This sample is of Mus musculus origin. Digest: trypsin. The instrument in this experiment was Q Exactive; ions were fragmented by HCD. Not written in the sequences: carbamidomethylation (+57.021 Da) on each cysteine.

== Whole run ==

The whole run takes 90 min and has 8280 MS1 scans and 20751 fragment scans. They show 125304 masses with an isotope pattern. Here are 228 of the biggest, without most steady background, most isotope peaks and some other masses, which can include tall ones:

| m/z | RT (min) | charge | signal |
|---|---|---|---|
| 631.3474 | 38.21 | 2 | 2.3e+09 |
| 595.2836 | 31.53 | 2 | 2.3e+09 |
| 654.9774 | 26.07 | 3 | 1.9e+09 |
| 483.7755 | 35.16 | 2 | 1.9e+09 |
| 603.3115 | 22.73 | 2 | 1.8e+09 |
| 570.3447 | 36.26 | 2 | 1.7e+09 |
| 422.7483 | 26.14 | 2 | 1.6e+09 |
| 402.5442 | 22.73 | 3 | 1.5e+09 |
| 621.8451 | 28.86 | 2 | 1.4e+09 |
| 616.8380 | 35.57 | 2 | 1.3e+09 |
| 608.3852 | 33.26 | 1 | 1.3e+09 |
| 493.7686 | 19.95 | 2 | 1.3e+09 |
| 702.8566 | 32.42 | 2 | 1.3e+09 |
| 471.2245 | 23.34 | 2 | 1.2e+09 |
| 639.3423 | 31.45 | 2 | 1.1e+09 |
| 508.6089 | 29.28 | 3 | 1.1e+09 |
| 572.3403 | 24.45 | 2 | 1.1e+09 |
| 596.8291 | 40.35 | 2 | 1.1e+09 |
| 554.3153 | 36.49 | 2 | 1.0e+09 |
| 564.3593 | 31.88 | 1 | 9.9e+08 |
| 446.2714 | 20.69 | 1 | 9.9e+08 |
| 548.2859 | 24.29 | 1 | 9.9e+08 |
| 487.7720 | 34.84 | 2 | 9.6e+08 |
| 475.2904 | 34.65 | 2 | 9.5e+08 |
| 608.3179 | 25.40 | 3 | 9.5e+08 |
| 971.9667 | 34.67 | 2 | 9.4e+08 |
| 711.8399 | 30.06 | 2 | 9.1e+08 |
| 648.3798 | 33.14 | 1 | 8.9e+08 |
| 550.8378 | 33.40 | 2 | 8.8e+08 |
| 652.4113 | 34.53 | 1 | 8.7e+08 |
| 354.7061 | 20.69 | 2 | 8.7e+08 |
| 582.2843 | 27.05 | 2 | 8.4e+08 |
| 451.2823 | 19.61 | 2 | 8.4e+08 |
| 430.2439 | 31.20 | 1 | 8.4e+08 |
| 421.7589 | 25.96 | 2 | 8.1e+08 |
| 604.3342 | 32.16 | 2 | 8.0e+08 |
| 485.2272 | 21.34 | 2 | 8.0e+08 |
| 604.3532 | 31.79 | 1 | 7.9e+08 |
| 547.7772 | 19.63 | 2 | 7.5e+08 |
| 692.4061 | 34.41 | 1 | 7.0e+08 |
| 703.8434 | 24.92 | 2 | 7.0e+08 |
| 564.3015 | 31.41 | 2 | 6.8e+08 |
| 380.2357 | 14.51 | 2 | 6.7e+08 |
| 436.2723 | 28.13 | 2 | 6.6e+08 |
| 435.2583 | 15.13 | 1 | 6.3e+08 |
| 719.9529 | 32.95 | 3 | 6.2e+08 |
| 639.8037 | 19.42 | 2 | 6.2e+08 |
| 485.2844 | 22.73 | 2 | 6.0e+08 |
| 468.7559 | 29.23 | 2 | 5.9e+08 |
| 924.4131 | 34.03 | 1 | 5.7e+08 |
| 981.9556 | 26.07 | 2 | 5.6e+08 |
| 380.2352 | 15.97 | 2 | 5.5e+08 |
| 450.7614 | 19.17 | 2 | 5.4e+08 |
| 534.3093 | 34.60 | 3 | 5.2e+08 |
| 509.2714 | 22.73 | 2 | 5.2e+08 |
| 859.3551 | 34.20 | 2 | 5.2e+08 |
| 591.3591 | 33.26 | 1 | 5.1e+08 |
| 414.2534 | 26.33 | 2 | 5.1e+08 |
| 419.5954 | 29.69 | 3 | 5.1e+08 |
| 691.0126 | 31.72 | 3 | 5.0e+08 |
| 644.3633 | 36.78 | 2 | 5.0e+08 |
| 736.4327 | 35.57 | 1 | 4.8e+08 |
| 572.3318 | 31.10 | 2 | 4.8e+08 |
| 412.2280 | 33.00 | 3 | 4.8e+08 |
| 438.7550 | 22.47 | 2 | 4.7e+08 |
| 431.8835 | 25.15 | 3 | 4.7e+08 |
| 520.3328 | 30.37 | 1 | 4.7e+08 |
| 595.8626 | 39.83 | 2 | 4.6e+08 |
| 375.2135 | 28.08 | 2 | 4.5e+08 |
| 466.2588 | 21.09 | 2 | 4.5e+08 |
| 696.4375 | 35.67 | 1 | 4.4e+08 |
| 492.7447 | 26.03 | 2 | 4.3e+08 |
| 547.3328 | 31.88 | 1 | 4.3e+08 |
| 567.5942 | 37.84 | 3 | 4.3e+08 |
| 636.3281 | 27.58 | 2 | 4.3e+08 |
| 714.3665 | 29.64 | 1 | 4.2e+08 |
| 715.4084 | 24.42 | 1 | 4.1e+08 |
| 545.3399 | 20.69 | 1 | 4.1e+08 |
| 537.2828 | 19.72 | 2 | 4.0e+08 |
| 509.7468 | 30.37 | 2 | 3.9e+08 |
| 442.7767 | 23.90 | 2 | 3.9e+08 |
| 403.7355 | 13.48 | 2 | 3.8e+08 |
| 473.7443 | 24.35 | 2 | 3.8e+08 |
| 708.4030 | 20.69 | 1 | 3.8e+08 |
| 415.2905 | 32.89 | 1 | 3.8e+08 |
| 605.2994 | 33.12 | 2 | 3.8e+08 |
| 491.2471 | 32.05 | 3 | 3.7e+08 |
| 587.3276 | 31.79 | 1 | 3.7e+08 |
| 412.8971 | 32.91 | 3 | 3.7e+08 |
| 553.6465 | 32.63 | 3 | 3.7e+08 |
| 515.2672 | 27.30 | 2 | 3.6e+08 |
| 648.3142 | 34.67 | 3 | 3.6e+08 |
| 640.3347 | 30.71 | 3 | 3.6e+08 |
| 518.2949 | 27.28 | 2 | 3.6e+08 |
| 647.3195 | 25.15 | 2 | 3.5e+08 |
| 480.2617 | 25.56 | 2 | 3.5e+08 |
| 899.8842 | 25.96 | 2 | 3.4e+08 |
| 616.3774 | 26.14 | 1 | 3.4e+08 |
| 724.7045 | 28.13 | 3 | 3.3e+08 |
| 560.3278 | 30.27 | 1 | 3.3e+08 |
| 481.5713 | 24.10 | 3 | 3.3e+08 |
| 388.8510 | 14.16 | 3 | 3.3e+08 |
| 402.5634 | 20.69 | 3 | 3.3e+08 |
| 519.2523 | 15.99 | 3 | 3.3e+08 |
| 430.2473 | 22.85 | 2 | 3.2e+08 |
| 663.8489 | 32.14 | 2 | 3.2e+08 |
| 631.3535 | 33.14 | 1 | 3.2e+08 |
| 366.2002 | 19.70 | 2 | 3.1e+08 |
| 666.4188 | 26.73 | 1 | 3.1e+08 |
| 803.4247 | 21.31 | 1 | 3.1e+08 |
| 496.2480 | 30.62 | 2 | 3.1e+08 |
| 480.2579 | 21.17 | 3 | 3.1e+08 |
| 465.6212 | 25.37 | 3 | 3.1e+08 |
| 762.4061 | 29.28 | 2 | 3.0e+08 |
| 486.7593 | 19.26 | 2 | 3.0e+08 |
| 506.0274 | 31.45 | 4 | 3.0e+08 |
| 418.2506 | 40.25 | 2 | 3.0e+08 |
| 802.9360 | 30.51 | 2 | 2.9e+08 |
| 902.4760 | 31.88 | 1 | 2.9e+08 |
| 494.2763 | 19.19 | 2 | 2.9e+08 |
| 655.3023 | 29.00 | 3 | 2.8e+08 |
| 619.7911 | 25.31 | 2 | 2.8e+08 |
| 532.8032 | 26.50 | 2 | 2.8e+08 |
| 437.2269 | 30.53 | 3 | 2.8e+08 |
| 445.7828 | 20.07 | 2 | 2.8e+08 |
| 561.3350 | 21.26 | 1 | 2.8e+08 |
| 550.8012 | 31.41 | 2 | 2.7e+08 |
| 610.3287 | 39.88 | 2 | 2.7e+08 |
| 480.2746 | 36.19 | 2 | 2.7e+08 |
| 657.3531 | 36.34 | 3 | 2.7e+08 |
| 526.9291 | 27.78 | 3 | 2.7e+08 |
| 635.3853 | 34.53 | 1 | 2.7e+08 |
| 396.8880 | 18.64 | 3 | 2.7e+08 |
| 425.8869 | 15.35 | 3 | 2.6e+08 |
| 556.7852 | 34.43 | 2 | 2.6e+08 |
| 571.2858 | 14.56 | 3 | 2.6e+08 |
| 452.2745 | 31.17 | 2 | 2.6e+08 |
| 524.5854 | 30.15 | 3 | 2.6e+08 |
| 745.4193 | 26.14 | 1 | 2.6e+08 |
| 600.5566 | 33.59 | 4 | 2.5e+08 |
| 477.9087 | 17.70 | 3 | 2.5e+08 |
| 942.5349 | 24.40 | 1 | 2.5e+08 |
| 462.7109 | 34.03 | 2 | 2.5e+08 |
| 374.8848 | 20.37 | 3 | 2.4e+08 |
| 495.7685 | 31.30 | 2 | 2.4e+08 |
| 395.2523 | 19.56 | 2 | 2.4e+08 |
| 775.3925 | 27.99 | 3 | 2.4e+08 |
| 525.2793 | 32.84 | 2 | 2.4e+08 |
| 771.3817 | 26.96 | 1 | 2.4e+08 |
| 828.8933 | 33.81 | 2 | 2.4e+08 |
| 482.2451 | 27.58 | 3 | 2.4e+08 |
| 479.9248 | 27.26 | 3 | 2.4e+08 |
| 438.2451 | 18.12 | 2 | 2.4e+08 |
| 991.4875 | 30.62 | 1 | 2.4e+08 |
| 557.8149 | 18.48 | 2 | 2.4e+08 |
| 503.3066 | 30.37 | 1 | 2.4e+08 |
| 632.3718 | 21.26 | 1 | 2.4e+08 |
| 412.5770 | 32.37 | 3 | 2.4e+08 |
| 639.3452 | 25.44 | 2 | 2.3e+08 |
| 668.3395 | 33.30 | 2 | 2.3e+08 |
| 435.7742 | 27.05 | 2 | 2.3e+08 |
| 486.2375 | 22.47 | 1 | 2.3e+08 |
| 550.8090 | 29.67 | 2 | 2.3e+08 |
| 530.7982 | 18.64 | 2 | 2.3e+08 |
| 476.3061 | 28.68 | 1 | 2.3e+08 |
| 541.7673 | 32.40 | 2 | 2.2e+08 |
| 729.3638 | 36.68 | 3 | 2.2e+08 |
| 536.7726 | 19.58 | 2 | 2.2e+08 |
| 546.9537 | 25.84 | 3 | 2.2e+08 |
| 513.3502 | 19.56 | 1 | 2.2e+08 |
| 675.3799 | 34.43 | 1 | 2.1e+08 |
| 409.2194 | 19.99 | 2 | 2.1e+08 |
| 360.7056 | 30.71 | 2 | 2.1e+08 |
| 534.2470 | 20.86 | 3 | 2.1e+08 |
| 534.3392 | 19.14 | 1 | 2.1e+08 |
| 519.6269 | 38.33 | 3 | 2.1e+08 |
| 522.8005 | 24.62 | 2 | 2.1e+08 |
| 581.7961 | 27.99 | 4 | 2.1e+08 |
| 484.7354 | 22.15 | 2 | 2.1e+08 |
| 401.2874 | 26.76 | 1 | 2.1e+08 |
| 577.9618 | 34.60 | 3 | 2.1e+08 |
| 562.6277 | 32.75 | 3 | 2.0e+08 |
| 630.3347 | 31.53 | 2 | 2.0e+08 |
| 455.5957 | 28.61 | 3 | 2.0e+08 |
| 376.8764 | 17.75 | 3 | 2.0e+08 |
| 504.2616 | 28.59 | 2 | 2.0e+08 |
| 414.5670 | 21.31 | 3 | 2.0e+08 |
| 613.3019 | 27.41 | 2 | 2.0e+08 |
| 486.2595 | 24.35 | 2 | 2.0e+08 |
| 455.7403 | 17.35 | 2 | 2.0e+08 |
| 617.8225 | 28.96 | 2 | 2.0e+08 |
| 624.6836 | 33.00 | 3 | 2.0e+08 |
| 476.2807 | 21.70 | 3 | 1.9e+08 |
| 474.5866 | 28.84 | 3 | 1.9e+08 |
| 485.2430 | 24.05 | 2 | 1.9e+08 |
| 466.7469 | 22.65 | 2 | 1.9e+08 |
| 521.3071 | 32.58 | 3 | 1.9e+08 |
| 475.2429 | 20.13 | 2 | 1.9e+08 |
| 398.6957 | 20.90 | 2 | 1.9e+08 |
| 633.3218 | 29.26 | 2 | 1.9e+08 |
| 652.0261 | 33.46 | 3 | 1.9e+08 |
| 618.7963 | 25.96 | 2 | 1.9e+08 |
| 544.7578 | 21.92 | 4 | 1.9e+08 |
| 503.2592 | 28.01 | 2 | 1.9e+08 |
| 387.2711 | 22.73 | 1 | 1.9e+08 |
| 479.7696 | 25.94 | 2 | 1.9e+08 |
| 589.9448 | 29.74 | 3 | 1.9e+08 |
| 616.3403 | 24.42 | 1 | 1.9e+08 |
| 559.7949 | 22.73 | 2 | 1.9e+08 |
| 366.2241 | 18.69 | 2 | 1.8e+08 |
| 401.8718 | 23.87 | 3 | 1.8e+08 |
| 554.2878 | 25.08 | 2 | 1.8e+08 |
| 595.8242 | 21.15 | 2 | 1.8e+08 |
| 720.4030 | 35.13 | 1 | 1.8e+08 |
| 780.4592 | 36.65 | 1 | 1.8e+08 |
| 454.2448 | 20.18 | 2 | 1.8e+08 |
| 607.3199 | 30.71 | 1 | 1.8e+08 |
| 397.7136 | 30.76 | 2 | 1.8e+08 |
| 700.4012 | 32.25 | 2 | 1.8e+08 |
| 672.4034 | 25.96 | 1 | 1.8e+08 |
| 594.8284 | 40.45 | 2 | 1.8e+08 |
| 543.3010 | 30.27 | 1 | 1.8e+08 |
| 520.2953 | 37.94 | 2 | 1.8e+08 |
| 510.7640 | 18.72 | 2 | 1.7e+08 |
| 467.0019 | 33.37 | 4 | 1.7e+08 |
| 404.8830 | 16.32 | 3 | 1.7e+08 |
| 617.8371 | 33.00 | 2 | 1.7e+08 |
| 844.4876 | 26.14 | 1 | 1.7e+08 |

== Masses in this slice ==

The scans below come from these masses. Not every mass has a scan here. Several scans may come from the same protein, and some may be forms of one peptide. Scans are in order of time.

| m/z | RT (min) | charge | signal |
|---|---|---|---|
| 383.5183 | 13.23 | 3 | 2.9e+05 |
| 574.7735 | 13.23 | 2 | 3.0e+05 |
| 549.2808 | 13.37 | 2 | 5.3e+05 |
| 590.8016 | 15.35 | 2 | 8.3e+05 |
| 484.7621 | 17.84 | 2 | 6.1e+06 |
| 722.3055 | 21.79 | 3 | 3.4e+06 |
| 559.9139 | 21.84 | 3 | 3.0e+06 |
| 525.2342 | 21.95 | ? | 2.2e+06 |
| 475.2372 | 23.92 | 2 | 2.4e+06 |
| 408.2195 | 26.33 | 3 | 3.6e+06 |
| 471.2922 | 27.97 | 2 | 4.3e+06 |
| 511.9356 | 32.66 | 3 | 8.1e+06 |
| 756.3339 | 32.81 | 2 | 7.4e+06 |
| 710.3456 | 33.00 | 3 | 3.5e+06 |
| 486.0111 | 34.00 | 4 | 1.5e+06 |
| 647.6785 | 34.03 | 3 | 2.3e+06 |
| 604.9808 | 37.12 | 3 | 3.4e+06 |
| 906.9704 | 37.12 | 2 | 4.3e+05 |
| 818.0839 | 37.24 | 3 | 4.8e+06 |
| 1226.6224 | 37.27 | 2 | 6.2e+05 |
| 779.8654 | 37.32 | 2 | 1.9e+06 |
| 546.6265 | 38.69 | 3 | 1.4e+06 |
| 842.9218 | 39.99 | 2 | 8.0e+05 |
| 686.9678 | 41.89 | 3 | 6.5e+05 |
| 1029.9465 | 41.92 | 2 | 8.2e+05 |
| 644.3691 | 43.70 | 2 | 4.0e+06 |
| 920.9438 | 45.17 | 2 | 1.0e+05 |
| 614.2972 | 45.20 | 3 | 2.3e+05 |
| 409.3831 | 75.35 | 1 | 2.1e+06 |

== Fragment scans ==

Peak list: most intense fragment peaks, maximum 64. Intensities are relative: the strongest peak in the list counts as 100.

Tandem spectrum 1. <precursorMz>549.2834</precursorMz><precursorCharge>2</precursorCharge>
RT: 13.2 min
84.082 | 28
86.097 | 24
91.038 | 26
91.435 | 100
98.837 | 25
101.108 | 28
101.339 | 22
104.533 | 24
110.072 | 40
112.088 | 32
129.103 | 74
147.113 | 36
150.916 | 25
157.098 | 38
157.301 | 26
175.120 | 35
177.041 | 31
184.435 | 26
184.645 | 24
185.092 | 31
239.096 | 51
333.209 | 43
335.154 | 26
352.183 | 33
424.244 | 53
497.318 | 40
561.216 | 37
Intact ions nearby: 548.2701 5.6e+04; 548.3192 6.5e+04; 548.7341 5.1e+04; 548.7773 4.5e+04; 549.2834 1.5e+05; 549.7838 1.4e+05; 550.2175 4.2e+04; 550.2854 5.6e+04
Peak annotations: none made
Peptide: no peptide assigned

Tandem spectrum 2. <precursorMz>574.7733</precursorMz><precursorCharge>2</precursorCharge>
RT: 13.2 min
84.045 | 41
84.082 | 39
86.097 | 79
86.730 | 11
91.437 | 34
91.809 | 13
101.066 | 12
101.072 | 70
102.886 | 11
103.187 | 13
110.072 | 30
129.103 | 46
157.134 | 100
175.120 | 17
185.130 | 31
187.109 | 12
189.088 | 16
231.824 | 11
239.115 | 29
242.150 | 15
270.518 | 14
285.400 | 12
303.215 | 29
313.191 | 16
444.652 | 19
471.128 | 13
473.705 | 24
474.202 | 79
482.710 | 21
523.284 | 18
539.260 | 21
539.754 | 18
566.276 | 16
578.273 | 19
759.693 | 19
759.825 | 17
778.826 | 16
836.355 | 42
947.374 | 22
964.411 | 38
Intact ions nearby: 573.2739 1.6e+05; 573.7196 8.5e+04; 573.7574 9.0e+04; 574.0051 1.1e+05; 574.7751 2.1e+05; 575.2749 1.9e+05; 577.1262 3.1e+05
Peak annotations:
| m/z | ion |
|---|---|
| 303.215 | y2 +RK |
| 578.273 | y4 +CD |
| 836.355 | y6 +EE |
| 964.411 | y7 +Q |
| 482.710 | y7++ |
| 539.260 | y8++ +L |
| 185.130 | b2 +AL |
| 313.191 | b3 +Q |
| 129.103 | y1-H2O |
| 947.374 | y7-NH3 |
| 473.705 | y7-H2O++ |
| 474.202 | y7-NH3++ |
| 157.134 | a2 |
| 242.150 | internal-LQ |
| 84.045 | imm. E-H2O |
| 84.082 | imm. K-NH3 |
| 86.097 | imm. L/I |
| 101.072 | imm. Q |
Peptide: ALQEECDRK (0.95)

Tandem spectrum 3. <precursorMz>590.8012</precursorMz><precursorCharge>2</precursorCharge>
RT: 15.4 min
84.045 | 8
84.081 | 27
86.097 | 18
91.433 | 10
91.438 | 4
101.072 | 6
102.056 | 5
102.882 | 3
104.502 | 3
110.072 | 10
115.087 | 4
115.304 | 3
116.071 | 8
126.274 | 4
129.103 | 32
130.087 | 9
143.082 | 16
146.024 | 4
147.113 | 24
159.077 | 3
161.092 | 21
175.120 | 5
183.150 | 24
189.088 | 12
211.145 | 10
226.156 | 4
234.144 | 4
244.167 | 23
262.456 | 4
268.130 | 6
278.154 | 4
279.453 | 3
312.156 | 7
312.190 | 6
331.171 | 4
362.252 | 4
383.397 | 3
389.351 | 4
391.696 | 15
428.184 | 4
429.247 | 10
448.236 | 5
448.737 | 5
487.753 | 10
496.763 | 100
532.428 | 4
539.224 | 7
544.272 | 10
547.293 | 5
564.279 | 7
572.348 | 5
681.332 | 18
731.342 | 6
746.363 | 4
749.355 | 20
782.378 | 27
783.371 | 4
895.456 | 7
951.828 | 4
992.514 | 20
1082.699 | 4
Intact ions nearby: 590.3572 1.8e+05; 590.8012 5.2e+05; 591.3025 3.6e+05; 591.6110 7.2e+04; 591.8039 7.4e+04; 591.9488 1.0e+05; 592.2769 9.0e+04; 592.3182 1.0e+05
Peak annotations:
| m/z | ion |
|---|---|
| 147.113 | y1 +K |
| 244.167 | y2 +P |
| 429.247 | y4 +GQ |
| 544.272 | y5 +D |
| 681.332 | y6 +H |
| 782.378 | y7 +T |
| 391.696 | y7++ |
| 895.456 | y8 +L |
| 448.236 | y8++ |
| 992.514 | y9 +P |
| 496.763 | y9++ |
| 547.293 | y10++ +T |
| 189.088 | b2 +ST |
| 129.103 | y1-H2O |
| 130.087 | y1-NH3 |
| 226.156 | y2-H2O |
| 487.753 | y9-H2O++ |
| 268.130 | b3-H2O |
| 161.092 | a2 |
| 183.150 | internal-PL-CO |
| 211.145 | internal-PL |
| 312.190 | internal-TPL |
| 564.279 | internal-PLTHD |
| 84.045 | imm. Q-NH3 |
| 84.081 | imm. K-NH3 |
| 86.097 | imm. L/I |
| 101.072 | imm. Q |
| 110.072 | imm. H |
| 448.737 | y8++ M+1 |
Peptide: STPLTHDGQPK (0.99)

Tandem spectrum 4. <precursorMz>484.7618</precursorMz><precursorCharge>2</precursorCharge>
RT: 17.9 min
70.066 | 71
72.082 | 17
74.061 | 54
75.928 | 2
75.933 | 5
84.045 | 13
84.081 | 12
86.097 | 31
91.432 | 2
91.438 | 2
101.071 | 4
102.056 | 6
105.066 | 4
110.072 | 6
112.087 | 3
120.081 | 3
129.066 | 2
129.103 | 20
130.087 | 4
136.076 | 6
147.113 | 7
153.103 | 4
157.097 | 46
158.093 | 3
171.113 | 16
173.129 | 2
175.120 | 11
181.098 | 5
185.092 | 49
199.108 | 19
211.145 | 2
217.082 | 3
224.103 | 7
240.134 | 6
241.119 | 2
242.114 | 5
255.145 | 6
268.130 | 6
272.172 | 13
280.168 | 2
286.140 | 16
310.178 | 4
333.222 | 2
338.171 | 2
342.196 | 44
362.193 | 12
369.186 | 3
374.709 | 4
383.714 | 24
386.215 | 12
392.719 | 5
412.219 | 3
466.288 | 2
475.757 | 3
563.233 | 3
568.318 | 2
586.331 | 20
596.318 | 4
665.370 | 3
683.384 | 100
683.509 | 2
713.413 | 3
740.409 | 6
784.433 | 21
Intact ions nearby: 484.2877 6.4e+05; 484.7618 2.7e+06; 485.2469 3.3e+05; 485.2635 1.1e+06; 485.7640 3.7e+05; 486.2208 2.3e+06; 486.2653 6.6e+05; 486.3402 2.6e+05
Peak annotations:
| m/z | ion |
|---|---|
| 175.120 | y1 +R |
| 272.172 | y2 +P |
| 386.215 | y3 +N |
| 586.331 | y5 +TV |
| 683.384 | y6 +P |
| 342.196 | y6++ |
| 784.433 | y7 +T |
| 392.719 | y7++ |
| 185.092 | b2 +SP |
| 286.140 | b3 +T |
| 158.093 | y1-NH3 |
| 255.145 | y2-NH3 |
| 369.186 | y3-NH3 |
| 568.318 | y5-H2O |
| 665.370 | y6-H2O |
| 383.714 | y7-H2O++ |
| 268.130 | b3-H2O |
| 157.097 | a2 |
| 475.757 | precursor-H2O++ |
| 171.113 | internal-PT-CO |
| 181.098 | internal-PT-H2O |
| 199.108 | internal-PT |
| 412.219 | internal-PTVN |
| 70.066 | imm. P |
| 72.082 | imm. V |
| 74.061 | imm. T |
| 112.087 | imm. R-NH3 |
Peptide: SPTPTVNPR (0.99)

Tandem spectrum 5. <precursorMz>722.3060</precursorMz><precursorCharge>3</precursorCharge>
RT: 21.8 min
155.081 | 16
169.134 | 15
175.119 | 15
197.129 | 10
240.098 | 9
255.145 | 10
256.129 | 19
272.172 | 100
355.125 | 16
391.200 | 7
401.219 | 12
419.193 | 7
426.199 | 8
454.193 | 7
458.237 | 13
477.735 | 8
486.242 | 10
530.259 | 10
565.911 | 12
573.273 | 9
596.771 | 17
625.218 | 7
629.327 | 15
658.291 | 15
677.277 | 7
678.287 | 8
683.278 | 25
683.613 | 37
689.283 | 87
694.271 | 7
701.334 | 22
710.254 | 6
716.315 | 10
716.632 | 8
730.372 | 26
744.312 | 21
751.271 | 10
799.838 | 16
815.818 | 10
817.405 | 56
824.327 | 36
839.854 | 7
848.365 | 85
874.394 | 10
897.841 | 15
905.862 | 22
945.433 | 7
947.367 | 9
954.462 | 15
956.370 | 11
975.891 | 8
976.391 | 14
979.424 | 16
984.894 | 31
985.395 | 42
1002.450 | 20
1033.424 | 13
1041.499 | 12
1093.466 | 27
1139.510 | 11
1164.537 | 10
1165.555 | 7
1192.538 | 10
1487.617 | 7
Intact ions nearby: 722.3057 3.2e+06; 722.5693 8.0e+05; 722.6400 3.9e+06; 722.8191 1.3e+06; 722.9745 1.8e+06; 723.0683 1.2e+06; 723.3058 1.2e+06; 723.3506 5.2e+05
Peak annotations:
| m/z | ion |
|---|---|
| 175.119 | y1 +R |
| 272.172 | y2 +P |
| 401.219 | y3 +E |
| 530.259 | y4 +E |
| 629.327 | y5 +V |
| 730.372 | y6 +T |
| 817.405 | y7 +S |
| 954.462 | y8 +H |
| 477.735 | y8++ |
| 1041.499 | y9 +S |
| 658.291 | y11++ +NC |
| 1487.617 | y13 +GD |
| 744.312 | y13++ |
| 824.327 | y14++ +C |
| 905.862 | y15++ +Y |
| 984.894 | y17++ +GT |
| 1033.424 | y18++ +P |
| 689.283 | y18+++ |
| 197.129 | b2 +VP |
| 678.287 | b6 |
| 947.367 | b17++ |
| 255.145 | y2-NH3 |
| 815.818 | y14-NH3++ |
| 975.891 | y17-H2O++ |
| 976.391 | y17-NH3++ |
| 169.134 | a2 |
| 716.632 | precursor-NH3+++ |
| 155.081 | internal-PG |
| 256.129 | internal-PGT |
| 419.193 | internal-PGTY |
| 985.395 | y17++ M+1 |
Peptide: VPGTYCGDNCSHSTVEEPR (0.99)

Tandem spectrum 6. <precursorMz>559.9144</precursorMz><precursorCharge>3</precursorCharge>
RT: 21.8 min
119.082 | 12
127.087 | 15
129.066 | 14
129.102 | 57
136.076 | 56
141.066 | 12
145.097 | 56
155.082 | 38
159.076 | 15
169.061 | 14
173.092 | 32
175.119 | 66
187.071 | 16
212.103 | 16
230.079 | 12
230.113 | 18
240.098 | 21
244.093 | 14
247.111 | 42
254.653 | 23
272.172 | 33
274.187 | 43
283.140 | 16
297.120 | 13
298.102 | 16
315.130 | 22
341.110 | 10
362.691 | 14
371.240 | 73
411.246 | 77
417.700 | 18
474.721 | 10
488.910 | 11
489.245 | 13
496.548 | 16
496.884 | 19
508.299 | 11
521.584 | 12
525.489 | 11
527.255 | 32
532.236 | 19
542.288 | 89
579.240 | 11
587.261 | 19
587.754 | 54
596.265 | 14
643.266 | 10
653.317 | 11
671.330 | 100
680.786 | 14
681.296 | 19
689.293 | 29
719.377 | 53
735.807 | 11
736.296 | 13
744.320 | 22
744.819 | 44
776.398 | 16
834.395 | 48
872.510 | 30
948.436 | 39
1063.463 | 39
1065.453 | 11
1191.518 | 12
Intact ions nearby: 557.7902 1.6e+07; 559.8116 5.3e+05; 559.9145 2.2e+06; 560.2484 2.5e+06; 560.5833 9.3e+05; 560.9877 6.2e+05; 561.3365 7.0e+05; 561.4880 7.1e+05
Peak annotations:
| m/z | ion |
|---|---|
| 175.119 | y1 +R |
| 274.187 | y2 +V |
| 411.246 | y3 +H |
| 542.288 | y4 +M |
| 671.330 | y5 +E |
| 834.395 | y6 +Y |
| 417.700 | y6++ |
| 948.436 | y7 +N |
| 474.721 | y7++ |
| 1063.463 | y8 +D |
| 532.236 | y8++ |
| 1191.518 | y9 +Q |
| 596.265 | y9++ |
| 689.293 | y11++ +GE |
| 173.092 | b2 +AT |
| 653.317 | y5-H2O |
| 587.261 | y9-H2O++ |
| 587.754 | y9-NH3++ |
| 680.786 | y11-NH3++ |
| 744.320 | y12-H2O++ |
| 744.819 | y12-NH3++ |
| 155.082 | b2-H2O |
| 283.140 | b3-H2O |
| 145.097 | a2 |
| 159.076 | internal-GE-CO |
| 169.061 | internal-GE-H2O |
| 187.071 | internal-GE |
| 212.103 | internal-TQ-H2O |
| 230.079 | internal-DN |
| 230.113 | internal-TQ |
| 244.093 | internal-QD |
| 297.120 | internal-QGE-H2O |
| 315.130 | internal-QGE |
| 136.076 | imm. Y |
Peptide: ATQGEQDNYEMHVR (0.99)

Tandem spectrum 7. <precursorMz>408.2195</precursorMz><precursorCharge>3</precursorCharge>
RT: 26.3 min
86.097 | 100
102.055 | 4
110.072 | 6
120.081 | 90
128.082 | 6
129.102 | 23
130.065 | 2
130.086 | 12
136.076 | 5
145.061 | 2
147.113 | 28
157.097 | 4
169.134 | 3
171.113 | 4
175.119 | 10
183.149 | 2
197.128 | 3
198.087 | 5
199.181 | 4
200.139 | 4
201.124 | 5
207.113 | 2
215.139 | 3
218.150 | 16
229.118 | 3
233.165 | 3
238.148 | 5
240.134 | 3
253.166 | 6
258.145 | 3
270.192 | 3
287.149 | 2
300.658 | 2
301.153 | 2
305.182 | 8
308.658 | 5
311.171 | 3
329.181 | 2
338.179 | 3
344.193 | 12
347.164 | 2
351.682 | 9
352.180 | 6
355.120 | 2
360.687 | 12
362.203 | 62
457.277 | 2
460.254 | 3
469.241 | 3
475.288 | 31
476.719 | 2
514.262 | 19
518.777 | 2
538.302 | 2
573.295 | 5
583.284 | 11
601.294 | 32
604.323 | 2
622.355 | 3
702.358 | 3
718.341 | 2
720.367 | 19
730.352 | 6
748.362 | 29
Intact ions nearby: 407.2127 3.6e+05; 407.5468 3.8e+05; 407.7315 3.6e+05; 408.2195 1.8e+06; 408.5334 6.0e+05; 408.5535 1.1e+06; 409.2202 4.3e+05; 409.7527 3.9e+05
Peak annotations:
| m/z | ion |
|---|---|
| 147.113 | y1 +K |
| 218.150 | y2 +A |
| 305.182 | y3 +S |
| 362.203 | y4 +G |
| 475.288 | y5 +L |
| 238.148 | y5++ |
| 622.355 | y6 +F |
| 270.192 | b2 +LR |
| 514.262 | b4 +ED |
| 601.294 | b5 +S |
| 301.153 | b5++ |
| 748.362 | b6 +F |
| 129.102 | y1-H2O |
| 130.086 | y1-NH3 |
| 200.139 | y2-H2O |
| 201.124 | y2-NH3 |
| 344.193 | y4-H2O |
| 457.277 | y5-H2O |
| 253.166 | b2-NH3 |
| 583.284 | b5-H2O |
| 730.352 | b6-H2O |
| 720.367 | a6 |
| 145.061 | internal-GS |
| 171.113 | internal-LG |
| 240.134 | internal-LGS-H2O |
| 258.145 | internal-LGS |
| 329.181 | internal-LGSA |
| 86.097 | imm. L/I |
| 102.055 | imm. E |
| 120.081 | imm. F |
Peptide: LREDSFLGSAK (0.99)

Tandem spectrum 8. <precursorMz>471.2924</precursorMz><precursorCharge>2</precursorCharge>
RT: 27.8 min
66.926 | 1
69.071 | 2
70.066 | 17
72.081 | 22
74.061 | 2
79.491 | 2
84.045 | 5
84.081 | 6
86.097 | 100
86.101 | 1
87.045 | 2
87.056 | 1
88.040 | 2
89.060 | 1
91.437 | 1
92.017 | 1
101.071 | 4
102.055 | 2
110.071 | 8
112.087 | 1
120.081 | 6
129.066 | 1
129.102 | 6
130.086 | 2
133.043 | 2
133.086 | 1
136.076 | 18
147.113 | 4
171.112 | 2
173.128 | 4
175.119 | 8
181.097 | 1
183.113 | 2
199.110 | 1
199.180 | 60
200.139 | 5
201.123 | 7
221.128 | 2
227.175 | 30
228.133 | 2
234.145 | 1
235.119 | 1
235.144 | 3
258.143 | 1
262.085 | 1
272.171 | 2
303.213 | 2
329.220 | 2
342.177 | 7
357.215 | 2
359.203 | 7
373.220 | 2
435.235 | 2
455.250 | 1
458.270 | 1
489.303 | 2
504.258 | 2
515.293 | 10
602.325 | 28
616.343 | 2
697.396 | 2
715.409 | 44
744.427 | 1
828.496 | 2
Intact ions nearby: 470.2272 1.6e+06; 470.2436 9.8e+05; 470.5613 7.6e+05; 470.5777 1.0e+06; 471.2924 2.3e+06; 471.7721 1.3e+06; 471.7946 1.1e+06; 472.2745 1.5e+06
Peak annotations:
| m/z | ion |
|---|---|
| 175.119 | y1 +R |
| 359.203 | y3 +PS |
| 458.270 | y4 +V |
| 515.293 | y5 +G |
| 602.325 | y6 +S |
| 715.409 | y7 +I |
| 828.496 | y8 +I |
| 227.175 | b2 +II |
| 342.177 | y3-NH3 |
| 221.128 | y4-NH3++ |
| 697.396 | y7-H2O |
| 199.180 | a2 |
| 173.128 | internal-IS-CO |
| 183.113 | internal-IS-H2O |
| 201.123 | internal-IS |
| 258.143 | internal-ISG |
| 357.215 | internal-ISGV |
| 70.066 | imm. P |
| 72.081 | imm. V |
| 86.097 | imm. L/I |
| 112.087 | imm. R-NH3 |
Peptide: IIISGVPSR (0.99)

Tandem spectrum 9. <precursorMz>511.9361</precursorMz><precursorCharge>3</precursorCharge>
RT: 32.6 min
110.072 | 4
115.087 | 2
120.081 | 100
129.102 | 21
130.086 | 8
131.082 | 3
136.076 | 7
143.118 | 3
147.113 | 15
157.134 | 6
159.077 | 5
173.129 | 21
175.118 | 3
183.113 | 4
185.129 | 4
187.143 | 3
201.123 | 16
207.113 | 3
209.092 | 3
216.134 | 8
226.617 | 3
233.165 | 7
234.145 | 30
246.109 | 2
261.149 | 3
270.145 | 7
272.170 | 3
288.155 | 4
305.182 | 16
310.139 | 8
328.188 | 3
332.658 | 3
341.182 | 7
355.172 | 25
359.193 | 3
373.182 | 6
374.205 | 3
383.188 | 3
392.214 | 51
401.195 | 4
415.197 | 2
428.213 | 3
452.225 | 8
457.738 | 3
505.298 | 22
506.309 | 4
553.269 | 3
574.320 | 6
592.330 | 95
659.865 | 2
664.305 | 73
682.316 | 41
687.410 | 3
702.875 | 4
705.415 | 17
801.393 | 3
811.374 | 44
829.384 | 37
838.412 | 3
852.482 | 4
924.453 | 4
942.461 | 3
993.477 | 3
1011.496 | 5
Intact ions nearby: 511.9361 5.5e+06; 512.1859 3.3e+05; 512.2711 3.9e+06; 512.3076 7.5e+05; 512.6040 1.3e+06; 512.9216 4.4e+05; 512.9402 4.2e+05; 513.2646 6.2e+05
Peak annotations:
| m/z | ion |
|---|---|
| 147.113 | y1 +K |
| 234.145 | y2 +S |
| 305.182 | y3 +A |
| 392.214 | y4 +S |
| 505.298 | y5 +I |
| 592.330 | y6 +S |
| 705.415 | y7 +L |
| 852.482 | y8 +F |
| 702.875 | y13++ |
| 373.182 | b3 +ESR |
| 682.316 | b6 +PPD |
| 829.384 | b7 +F |
| 415.197 | b7++ |
| 942.461 | b8 +L |
| 129.102 | y1-H2O |
| 130.086 | y1-NH3 |
| 216.134 | y2-H2O |
| 288.155 | y3-NH3 |
| 374.205 | y4-H2O |
| 574.320 | y6-H2O |
| 687.410 | y7-H2O |
| 355.172 | b3-H2O |
| 452.225 | b4-H2O |
| 226.617 | b4-H2O++ |
| 664.305 | b6-H2O |
| 332.658 | b6-H2O++ |
| 811.374 | b7-H2O |
| 924.453 | b8-H2O |
| 1011.496 | b9-H2O |
| 801.393 | a7 |
| 131.082 | internal-SA-CO |
| 159.077 | internal-SA |
| 173.129 | internal-LS-CO |
| 183.113 | internal-LS-H2O |
| 201.123 | internal-LS |
| 246.109 | internal-SAS |
| 310.139 | internal-PPD |
| 359.193 | internal-SISA |
| 120.081 | imm. F |
Peptide: ESRPPDFLSISASK (0.99)

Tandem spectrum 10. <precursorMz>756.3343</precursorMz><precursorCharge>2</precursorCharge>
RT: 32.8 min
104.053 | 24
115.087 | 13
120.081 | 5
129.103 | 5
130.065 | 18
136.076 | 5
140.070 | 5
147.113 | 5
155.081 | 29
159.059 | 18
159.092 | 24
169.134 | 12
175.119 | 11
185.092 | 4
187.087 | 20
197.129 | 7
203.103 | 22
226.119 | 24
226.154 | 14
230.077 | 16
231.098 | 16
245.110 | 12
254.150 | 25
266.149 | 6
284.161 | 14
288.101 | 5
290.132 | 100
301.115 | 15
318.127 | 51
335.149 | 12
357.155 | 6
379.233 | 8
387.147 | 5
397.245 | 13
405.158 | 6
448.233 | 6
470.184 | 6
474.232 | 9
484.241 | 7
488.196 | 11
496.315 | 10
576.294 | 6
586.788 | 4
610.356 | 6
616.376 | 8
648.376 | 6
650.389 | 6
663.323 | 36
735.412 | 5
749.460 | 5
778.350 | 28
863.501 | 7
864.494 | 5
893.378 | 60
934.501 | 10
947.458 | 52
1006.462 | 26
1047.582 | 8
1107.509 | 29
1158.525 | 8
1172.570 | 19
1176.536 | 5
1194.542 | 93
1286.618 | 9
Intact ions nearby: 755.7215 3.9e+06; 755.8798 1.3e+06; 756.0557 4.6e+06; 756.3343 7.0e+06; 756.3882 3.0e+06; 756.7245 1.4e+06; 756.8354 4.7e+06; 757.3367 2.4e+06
Peak annotations:
| m/z | ion |
|---|---|
| 175.119 | y1 +R |
| 335.149 | y2 +C |
| 448.233 | y3 +I |
| 576.294 | y4 +Q |
| 663.323 | y5 +S |
| 778.350 | y6 +D |
| 893.378 | y7 +D |
| 1006.462 | y8 +I |
| 1107.509 | y9 +T |
| 1194.542 | y10 +S |
| 318.127 | b2 +MW |
| 405.158 | b3 +S |
| 1176.536 | y10-H2O |
| 387.147 | b3-H2O |
| 488.196 | b4-H2O |
| 290.132 | a2 |
| 104.053 | imm. M |
| 159.092 | imm. W |
Peptide: MWSTIDDSQICR (0.99)
Likely also present: TEPGVPVSLVNPQPSSGHFSTK, 3+, precursor 755.72. Ions: y1 147.113, b2 231.098, b5 484.241, y9 947.458, y11 1172.570, y12 1286.618

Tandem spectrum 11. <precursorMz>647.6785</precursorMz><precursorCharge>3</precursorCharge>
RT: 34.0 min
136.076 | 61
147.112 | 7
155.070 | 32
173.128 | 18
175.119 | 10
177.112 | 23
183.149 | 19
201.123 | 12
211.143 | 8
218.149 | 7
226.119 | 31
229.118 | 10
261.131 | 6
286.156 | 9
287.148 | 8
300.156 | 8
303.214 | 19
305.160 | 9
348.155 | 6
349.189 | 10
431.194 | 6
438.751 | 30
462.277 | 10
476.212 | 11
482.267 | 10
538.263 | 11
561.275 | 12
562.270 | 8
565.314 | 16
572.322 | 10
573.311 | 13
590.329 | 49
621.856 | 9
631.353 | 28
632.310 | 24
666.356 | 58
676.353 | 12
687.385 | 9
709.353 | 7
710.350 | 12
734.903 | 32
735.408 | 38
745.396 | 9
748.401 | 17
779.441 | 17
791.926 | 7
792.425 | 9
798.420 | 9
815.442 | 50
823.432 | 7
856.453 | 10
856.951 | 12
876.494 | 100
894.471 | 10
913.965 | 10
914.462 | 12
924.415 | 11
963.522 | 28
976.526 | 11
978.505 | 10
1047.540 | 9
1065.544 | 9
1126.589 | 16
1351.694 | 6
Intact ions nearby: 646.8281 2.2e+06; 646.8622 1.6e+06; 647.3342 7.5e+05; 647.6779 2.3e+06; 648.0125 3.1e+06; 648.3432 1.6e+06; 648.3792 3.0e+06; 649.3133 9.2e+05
Peak annotations:
| m/z | ion |
|---|---|
| 147.112 | y1 +K |
| 303.214 | y2 +R |
| 565.314 | y4 +FD |
| 666.356 | y5 +T |
| 779.441 | y6 +I |
| 876.494 | y7 +P |
| 438.751 | y7++ |
| 963.522 | y8 +S |
| 482.267 | y8++ |
| 1126.589 | y9 +Y |
| 1351.694 | y11 +PQ |
| 676.353 | y11++ |
| 590.329 | b5 |
| 687.385 | b6 +P |
| 815.442 | b7 +Q |
| 978.505 | b8 +Y |
| 1065.544 | b9 +S |
| 572.322 | b5-H2O |
| 798.420 | b7-NH3 |
| 173.128 | internal-SL-CO |
| 183.149 | internal-LP-CO |
| 201.123 | internal-SL |
| 211.143 | internal-LP |
| 226.119 | internal-PQ |
| 348.155 | internal-YSP |
| 476.212 | internal-PQYS |
| 136.076 | imm. Y |
Peptide: KFNSLPQYSPITFDRK (0.99)

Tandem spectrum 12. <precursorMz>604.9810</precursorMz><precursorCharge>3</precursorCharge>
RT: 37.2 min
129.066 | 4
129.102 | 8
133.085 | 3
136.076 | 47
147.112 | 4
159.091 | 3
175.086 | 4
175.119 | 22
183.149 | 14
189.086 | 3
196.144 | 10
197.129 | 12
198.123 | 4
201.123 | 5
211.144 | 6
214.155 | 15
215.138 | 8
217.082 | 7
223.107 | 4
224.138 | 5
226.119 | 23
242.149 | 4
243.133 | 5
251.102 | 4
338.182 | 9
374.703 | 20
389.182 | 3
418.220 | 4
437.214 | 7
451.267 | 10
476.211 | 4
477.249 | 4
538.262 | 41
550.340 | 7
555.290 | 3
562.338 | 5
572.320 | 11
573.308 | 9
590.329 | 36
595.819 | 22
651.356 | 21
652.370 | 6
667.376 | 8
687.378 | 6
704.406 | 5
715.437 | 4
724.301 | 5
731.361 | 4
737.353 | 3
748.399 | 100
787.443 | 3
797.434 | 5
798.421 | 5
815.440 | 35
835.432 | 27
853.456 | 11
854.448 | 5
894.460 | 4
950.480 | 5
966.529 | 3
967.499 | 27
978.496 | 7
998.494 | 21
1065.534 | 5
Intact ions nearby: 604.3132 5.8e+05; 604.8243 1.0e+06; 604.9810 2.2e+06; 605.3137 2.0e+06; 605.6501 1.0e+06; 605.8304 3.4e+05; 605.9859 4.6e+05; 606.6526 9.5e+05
Against scan 11, this peptide measures about 128.09 Da lighter. Shared peaks include scan 11's b5, b6, b7, b8 and b9. Shifted by that mass, divided by the ion's charge: that scan's y2 to 175.119 (y1 here), y4 to 437.214 (y3 here), y5 to 538.262 (y4 here), y7 to 748.399 (y6 here), y7++ to 374.703 (y6++ here).
Peak annotations:
| m/z | ion |
|---|---|
| 175.119 | y1 +R |
| 437.214 | y3 +FD |
| 538.262 | y4 +T |
| 748.399 | y6 +PI |
| 374.703 | y6++ |
| 835.432 | y7 +S |
| 418.220 | y7++ |
| 998.494 | y8 +Y |
| 477.249 | b4 |
| 590.329 | b5 +L |
| 687.378 | b6 +P |
| 815.440 | b7 +Q |
| 978.496 | b8 +Y |
| 1065.534 | b9 +S |
| 572.320 | b5-H2O |
| 573.308 | b5-NH3 |
| 797.434 | b7-H2O |
| 798.421 | b7-NH3 |
| 562.338 | a5 |
| 787.443 | a7 |
| 183.149 | internal-LP-CO |
| 197.129 | internal-IT-H2O |
| 198.123 | internal-PQ-CO |
| 201.123 | internal-SL |
| 211.144 | internal-LP |
| 215.138 | internal-IT |
| 223.107 | internal-YS-CO |
| 226.119 | internal-PQ |
| 251.102 | internal-YS |
| 389.182 | internal-PQY |
| 476.211 | internal-PQYS |
| 136.076 | imm. Y |
Peptide: KFNSLPQYSPITFDR (0.99)

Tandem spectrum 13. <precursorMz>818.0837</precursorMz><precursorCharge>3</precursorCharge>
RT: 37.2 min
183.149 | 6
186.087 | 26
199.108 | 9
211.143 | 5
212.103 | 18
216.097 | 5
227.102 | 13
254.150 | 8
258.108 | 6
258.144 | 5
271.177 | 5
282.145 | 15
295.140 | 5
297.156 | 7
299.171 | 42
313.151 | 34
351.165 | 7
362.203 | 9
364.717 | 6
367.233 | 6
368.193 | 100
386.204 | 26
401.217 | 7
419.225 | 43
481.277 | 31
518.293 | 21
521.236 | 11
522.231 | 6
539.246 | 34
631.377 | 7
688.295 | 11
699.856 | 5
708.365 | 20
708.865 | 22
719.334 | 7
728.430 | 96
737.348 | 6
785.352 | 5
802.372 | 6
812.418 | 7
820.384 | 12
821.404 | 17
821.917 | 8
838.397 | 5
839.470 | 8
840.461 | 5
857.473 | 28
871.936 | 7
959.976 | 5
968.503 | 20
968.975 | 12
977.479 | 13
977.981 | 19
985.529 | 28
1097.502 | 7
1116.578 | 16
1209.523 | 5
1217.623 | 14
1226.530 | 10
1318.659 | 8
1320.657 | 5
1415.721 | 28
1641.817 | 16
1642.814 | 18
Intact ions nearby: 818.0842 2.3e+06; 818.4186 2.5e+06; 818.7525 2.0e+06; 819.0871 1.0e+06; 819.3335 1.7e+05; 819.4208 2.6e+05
Peak annotations:
| m/z | ion |
|---|---|
| 362.203 | y3 +SQK |
| 419.225 | y4 +G |
| 518.293 | y5 +V |
| 631.377 | y6 +L |
| 728.430 | y7 +P |
| 364.717 | y7++ |
| 857.473 | y8 +E |
| 985.529 | y9 +Q |
| 1116.578 | y10 +M |
| 1217.623 | y11 +T |
| 1318.659 | y12 +T |
| 1415.721 | y13 +P |
| 708.365 | y13++ |
| 1641.817 | y15 +PE |
| 821.404 | y15++ |
| 871.936 | y16++ +T |
| 977.479 | y18++ +PN |
| 186.087 | b2 +NA |
| 299.171 | b3 +L |
| 386.204 | b4 +S |
| 258.144 | y2-NH3 |
| 401.217 | y4-H2O |
| 839.470 | y8-H2O |
| 968.503 | y9-NH3 |
| 699.856 | y13-NH3++ |
| 968.975 | y18-NH3++ |
| 282.145 | b3-NH3 |
| 368.193 | b4-H2O |
| 481.277 | b5-H2O |
| 271.177 | a3 |
| 183.149 | internal-IP-CO |
| 199.108 | internal-TP |
| 211.143 | internal-IP |
| 212.103 | internal-PN |
| 216.097 | internal-NT |
| 227.102 | internal-PE |
| 258.108 | internal-QE |
| 295.140 | internal-PNT-H2O |
| 313.151 | internal-PNT |
| 367.233 | internal-PLVG |
| 539.246 | internal-PNTPE |
| 688.295 | internal-PTTMQE |
| 708.865 | y13++ M+1 |
| 977.981 | y18++ M+1 |
| 1642.814 | y15 M+1 |
Peptide: NALSIPNTPEPTTMQEPLVGSQK (0.99)

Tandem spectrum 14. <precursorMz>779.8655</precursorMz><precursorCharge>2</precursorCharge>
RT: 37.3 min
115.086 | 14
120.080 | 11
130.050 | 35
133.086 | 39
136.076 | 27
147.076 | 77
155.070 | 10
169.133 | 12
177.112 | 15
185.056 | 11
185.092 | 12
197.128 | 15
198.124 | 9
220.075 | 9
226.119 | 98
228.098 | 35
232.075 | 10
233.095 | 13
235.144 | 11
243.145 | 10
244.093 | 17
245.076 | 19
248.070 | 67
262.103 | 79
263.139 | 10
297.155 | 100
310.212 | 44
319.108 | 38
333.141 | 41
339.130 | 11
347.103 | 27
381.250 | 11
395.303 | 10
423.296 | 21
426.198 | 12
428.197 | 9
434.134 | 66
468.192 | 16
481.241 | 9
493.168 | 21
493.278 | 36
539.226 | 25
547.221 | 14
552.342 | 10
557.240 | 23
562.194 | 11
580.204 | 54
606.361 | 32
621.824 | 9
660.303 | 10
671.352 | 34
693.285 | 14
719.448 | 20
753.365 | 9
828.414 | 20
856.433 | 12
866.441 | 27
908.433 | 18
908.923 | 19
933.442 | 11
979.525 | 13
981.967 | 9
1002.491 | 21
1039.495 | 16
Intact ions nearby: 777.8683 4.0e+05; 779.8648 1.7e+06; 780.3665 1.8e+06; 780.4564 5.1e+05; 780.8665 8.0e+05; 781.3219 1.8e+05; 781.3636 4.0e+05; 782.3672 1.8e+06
Peak annotations:
| m/z | ion |
|---|---|
| 147.076 | y1 +Q |
| 262.103 | y2 +D |
| 333.141 | y3 +A |
| 493.168 | y4 +C |
| 580.204 | y5 +S |
| 693.285 | y6 +I |
| 1002.491 | y9 +PVL |
| 557.240 | b5 |
| 753.365 | b7 +PV |
| 866.441 | b8 +L |
| 979.525 | b9 +I |
| 130.050 | y1-NH3 |
| 244.093 | y2-H2O |
| 245.076 | y2-NH3 |
| 562.194 | y5-H2O |
| 468.192 | b4-H2O |
| 539.226 | b5-H2O |
| 233.095 | a2 |
| 297.155 | internal-PQA |
| 310.212 | internal-PVL |
| 319.108 | internal-SCA |
| 347.103 | internal-CAD |
| 381.250 | internal-APVL |
| 423.296 | internal-PVLI |
| 428.197 | internal-MPQA |
| 434.134 | internal-SCAD |
| 493.278 | internal-PQAPV |
| 606.361 | internal-PQAPVL |
Peptide: EMPQAPVLISCADQ (0.99)

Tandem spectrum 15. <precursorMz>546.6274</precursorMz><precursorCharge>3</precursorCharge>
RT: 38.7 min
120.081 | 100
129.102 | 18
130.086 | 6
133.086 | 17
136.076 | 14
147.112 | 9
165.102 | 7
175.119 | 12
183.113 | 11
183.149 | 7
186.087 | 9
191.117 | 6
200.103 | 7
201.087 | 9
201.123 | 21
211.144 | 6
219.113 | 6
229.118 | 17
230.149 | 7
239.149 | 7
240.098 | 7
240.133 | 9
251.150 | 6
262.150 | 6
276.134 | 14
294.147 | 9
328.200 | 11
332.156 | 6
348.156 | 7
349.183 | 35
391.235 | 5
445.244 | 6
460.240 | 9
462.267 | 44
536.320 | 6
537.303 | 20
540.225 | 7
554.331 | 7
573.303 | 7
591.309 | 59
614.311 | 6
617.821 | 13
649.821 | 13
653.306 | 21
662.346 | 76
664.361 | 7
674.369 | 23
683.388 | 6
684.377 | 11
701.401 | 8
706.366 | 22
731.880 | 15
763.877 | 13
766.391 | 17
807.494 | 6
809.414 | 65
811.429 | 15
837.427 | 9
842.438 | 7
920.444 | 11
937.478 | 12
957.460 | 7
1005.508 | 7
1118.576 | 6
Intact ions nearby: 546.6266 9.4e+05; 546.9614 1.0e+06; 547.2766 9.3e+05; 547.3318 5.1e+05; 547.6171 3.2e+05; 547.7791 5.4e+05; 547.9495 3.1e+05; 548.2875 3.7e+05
Peak annotations:
| m/z | ion |
|---|---|
| 175.119 | y1 +R |
| 262.150 | y2 +S |
| 349.183 | y3 +S |
| 462.267 | y4 +I |
| 591.309 | y5 +E |
| 662.346 | y6 +A |
| 809.414 | y7 +F |
| 937.478 | y8 +Q |
| 554.331 | b5 |
| 701.401 | b6 +F |
| 332.156 | y3-NH3 |
| 445.244 | y4-NH3 |
| 573.303 | y5-H2O |
| 920.444 | y8-NH3 |
| 239.149 | b2-H2O |
| 240.133 | b2-NH3 |
| 120.081 | b2-H2O++ |
| 536.320 | b5-H2O |
| 537.303 | b5-NH3 |
| 683.388 | b6-H2O |
| 684.377 | b6-NH3 |
| 183.113 | internal-IS-H2O |
| 183.149 | internal-PL-CO |
| 191.117 | internal-FA-CO |
| 201.087 | internal-AE |
| 201.123 | internal-IS |
| 211.144 | internal-PL |
| 219.113 | internal-FA |
| 276.134 | internal-FQ |
| 348.156 | internal-FAE |
Peptide: QKSPLFQFAEISSR (0.99)

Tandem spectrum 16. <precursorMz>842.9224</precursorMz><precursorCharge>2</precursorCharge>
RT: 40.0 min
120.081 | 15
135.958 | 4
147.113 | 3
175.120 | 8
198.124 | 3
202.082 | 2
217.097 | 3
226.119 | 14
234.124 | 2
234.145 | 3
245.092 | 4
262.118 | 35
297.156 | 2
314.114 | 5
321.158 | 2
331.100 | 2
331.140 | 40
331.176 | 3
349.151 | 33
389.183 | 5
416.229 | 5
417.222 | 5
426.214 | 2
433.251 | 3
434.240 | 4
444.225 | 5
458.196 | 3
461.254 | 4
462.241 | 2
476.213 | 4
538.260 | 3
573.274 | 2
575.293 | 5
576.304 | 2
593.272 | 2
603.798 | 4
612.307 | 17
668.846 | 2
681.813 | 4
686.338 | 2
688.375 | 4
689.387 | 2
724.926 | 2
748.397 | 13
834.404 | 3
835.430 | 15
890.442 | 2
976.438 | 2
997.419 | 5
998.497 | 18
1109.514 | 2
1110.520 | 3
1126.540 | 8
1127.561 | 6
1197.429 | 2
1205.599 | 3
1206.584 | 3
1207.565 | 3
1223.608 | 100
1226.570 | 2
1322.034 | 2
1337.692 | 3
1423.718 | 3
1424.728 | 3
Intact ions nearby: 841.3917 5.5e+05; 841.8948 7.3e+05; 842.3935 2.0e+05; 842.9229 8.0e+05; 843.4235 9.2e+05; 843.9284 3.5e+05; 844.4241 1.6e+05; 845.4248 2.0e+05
Against scan 12, the neutral mass is about 128.09 Da lighter. Shared peaks include that scan's y1, y4, y6, y7 and y8. Moved by the same mass: that scan's b4 to 349.151 (b3 here), b5 to 462.241 (b4 here).
Peak annotations:
| m/z | ion |
|---|---|
| 175.120 | y1 +R |
| 538.260 | y4 +TFD |
| 748.397 | y6 +PI |
| 835.430 | y7 +S |
| 998.497 | y8 +Y |
| 1126.540 | y9 +Q |
| 1223.608 | y10 +P |
| 612.307 | y10++ |
| 668.846 | y11++ +L |
| 1423.718 | y12 +S |
| 262.118 | b2 +FN |
| 349.151 | b3 +S |
| 462.241 | b4 +L |
| 1109.514 | y9-NH3 |
| 1205.599 | y10-H2O |
| 1206.584 | y10-NH3 |
| 603.798 | y10-NH3++ |
| 245.092 | b2-NH3 |
| 331.140 | b3-H2O |
| 444.225 | b4-H2O |
| 234.124 | a2 |
| 321.158 | a3 |
| 434.240 | a4 |
| 834.404 | precursor-NH3++ |
| 198.124 | internal-PQ-CO |
| 202.082 | internal-NS |
| 226.119 | internal-PQ |
| 389.183 | internal-PQY |
| 476.213 | internal-PQYS |
| 120.081 | imm. F |
| 1110.520 | y9-NH3 M+1 |
| 1424.728 | y12 M+1 |
Peptide: FNSLPQYSPITFDR (0.99)

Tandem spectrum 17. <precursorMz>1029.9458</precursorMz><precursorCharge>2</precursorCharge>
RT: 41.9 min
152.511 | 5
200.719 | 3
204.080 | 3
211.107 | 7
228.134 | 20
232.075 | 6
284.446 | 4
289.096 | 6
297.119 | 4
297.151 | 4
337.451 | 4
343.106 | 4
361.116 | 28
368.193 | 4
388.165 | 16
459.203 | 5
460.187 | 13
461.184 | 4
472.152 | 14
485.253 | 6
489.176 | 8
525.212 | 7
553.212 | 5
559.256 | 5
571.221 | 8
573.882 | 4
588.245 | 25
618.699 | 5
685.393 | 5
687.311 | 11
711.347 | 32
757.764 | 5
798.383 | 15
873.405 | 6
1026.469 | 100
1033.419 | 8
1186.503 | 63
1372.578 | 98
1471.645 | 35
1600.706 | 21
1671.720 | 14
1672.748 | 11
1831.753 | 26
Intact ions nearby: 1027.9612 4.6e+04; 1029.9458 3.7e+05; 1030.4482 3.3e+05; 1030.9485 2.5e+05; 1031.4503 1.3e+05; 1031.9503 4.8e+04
Peak annotations:
| m/z | ion |
|---|---|
| 485.253 | y3 +FYR |
| 711.347 | y5 +PE |
| 798.383 | y6 +S |
| 1026.469 | y8 +PM |
| 1186.503 | y9 +C |
| 1372.578 | y10 +W |
| 1471.645 | y11 +V |
| 1600.706 | y12 +E |
| 1671.720 | y13 +A |
| 1831.753 | y14 +C |
| 228.134 | b2 +VQ |
| 388.165 | b3 +C |
| 459.203 | b4 +A |
| 588.245 | b5 +E |
| 687.311 | b6 +V |
| 873.405 | b7 +W |
| 1033.419 | b8 +C |
| 211.107 | b2-NH3 |
| 571.221 | b5-NH3 |
| 204.080 | internal-CA-CO |
| 232.075 | internal-CA |
| 289.096 | internal-QC |
| 343.106 | internal-CAE-H2O |
| 361.116 | internal-CAE |
| 460.187 | internal-CAEV |
| 489.176 | internal-QCAE |
Peptide: VQCAEVWCPMSPEFYR (0.99)

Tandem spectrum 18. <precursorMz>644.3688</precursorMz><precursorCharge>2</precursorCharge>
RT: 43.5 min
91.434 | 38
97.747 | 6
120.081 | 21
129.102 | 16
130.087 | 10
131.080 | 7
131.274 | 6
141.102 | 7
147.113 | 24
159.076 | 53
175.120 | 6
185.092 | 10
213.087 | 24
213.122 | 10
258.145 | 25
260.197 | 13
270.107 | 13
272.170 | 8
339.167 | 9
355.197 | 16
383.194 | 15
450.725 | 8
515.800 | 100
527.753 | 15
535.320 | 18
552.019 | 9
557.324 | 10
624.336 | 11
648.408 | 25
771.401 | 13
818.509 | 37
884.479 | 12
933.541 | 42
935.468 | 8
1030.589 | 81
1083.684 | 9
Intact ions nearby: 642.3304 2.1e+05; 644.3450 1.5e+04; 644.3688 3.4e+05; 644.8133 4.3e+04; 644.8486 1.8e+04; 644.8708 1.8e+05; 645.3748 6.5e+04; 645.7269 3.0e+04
Peak annotations:
| m/z | ion |
|---|---|
| 147.113 | y1 +K |
| 260.197 | y2 +I |
| 535.320 | y4 +QF |
| 648.408 | y5 +I |
| 818.509 | y7 +GI |
| 933.541 | y8 +D |
| 1030.589 | y9 +P |
| 515.800 | y9++ |
| 159.076 | b2 +TG |
| 258.145 | b3 +V |
| 355.197 | b4 +P |
| 129.102 | y1-H2O |
| 130.087 | y1-NH3 |
| 131.080 | a2 |
| 185.092 | internal-PD-CO |
| 213.087 | internal-PD |
| 270.107 | internal-PDG |
| 383.194 | internal-PDGI |
| 624.336 | internal-PDGIIQ |
| 120.081 | imm. F |
Peptide: TGVPDGIIQFIK (0.99)

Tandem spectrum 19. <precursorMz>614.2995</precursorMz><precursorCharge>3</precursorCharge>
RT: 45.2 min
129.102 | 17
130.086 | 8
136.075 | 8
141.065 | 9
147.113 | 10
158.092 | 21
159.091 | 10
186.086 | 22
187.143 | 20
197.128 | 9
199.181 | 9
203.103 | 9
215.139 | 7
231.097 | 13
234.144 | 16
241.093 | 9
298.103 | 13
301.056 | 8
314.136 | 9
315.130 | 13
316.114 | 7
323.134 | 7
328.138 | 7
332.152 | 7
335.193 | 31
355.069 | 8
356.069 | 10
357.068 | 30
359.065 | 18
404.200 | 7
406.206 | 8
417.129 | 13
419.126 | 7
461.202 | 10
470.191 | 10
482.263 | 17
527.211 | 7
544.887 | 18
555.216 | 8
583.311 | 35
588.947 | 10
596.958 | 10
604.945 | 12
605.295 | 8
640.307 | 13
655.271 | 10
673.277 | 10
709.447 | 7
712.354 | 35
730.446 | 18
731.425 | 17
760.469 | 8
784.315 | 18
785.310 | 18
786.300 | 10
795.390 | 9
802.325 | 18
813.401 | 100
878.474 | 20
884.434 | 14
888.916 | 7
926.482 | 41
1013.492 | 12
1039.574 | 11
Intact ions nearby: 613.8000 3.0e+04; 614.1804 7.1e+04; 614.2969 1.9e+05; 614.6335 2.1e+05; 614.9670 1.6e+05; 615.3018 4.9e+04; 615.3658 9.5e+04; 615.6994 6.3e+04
Peak annotations:
| m/z | ion |
|---|---|
| 147.113 | y1 +K |
| 234.144 | y2 +S |
| 335.193 | y3 +T |
| 482.263 | y4 +F |
| 583.311 | y5 +T |
| 712.354 | y6 +E |
| 813.401 | y7 +T |
| 926.482 | y8 +I |
| 1039.574 | y9 +L |
| 186.086 | b2 +NA |
| 315.130 | b3 +E |
| 673.277 | b7 |
| 802.325 | b8 +E |
| 129.102 | y1-H2O |
| 130.086 | y1-NH3 |
| 795.390 | y7-H2O |
| 298.103 | b3-NH3 |
| 655.271 | b7-H2O |
| 784.315 | b8-H2O |
| 785.310 | b8-NH3 |
| 158.092 | a2 |
| 187.143 | internal-IT-CO |
| 197.128 | internal-IT-H2O |
| 203.103 | internal-TE-CO |
| 215.139 | internal-IT |
| 231.097 | internal-TE |
| 316.114 | internal-EGE |
Peptide: NAEGEATELITETFTSK (0.99)

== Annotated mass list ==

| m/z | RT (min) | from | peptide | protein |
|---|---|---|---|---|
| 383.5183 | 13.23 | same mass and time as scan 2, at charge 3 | ALQEECDRK | Med22 |
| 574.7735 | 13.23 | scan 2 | ALQEECDRK | Med22 |
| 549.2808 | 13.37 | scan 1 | unknown | - |
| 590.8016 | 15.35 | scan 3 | STPLTHDGQPK | Bbx |
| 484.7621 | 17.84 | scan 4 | SPTPTVNPR | Bbx |
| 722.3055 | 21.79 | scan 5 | VPGTYCGDNCSHSTVEEPR | Bbx |
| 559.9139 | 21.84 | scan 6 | ATQGEQDNYEMHVR | Med22 |
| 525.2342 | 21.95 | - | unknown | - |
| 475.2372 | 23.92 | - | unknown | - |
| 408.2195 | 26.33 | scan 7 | LREDSFLGSAK | Bbx |
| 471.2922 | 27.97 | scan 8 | IIISGVPSR | Bbx |
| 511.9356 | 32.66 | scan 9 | ESRPPDFLSISASK | Bbx |
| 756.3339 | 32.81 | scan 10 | MWSTIDDSQICR | Ercc3 |
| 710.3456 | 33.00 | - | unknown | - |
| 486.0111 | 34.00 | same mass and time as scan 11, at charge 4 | KFNSLPQYSPITFDRK | Bbx |
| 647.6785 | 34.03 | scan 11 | KFNSLPQYSPITFDRK | Bbx |
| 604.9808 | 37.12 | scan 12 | KFNSLPQYSPITFDR | Bbx |
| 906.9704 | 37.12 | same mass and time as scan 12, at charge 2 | KFNSLPQYSPITFDR | Bbx |
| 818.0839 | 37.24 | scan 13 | NALSIPNTPEPTTMQEPLVGSQK | Bbx |
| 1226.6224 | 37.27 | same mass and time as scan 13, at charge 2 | NALSIPNTPEPTTMQEPLVGSQK | Bbx |
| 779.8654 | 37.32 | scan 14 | EMPQAPVLISCADQ | Bbx |
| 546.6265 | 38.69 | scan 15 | QKSPLFQFAEISSR | Bbx |
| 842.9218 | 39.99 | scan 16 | FNSLPQYSPITFDR | Bbx |
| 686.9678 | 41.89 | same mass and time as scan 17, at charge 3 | VQCAEVWCPMSPEFYR | Ercc3 |
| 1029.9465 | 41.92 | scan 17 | VQCAEVWCPMSPEFYR | Ercc3 |
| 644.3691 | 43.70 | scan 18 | TGVPDGIIQFIK | Ercc3 |
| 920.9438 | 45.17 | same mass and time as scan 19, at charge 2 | NAEGEATELITETFTSK | Ercc3 |
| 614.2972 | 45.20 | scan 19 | NAEGEATELITETFTSK | Ercc3 |
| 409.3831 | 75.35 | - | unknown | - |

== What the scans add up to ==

- Scans 2 and 6: 2 peptides of Mediator of RNA polymerase II transcription subunit 22 (Med22, Q62276). These scans cover residues 51-64 and 107-115 of its 200 residues.
- Scans 3, 4, 5, 7, 8, 9, 11, 12, 13, 14, 15 and 16: 12 peptides of HMG box transcription factor BBX (Bbx, Q8VBW5). These scans cover residues 159-167, 240-253, 415-423, 547-560, 675-685, 693-708, 769-791, 832-850 and 883-907 of its 907 residues.
- Scans 10, 17, 18 and 19: 4 peptides of General transcription and DNA repair factor IIH helicase/translocase subunit XPB (Ercc3, P49135). These scans cover residues 146-157, 201-217, 381-392 and 506-521 of its 783 residues.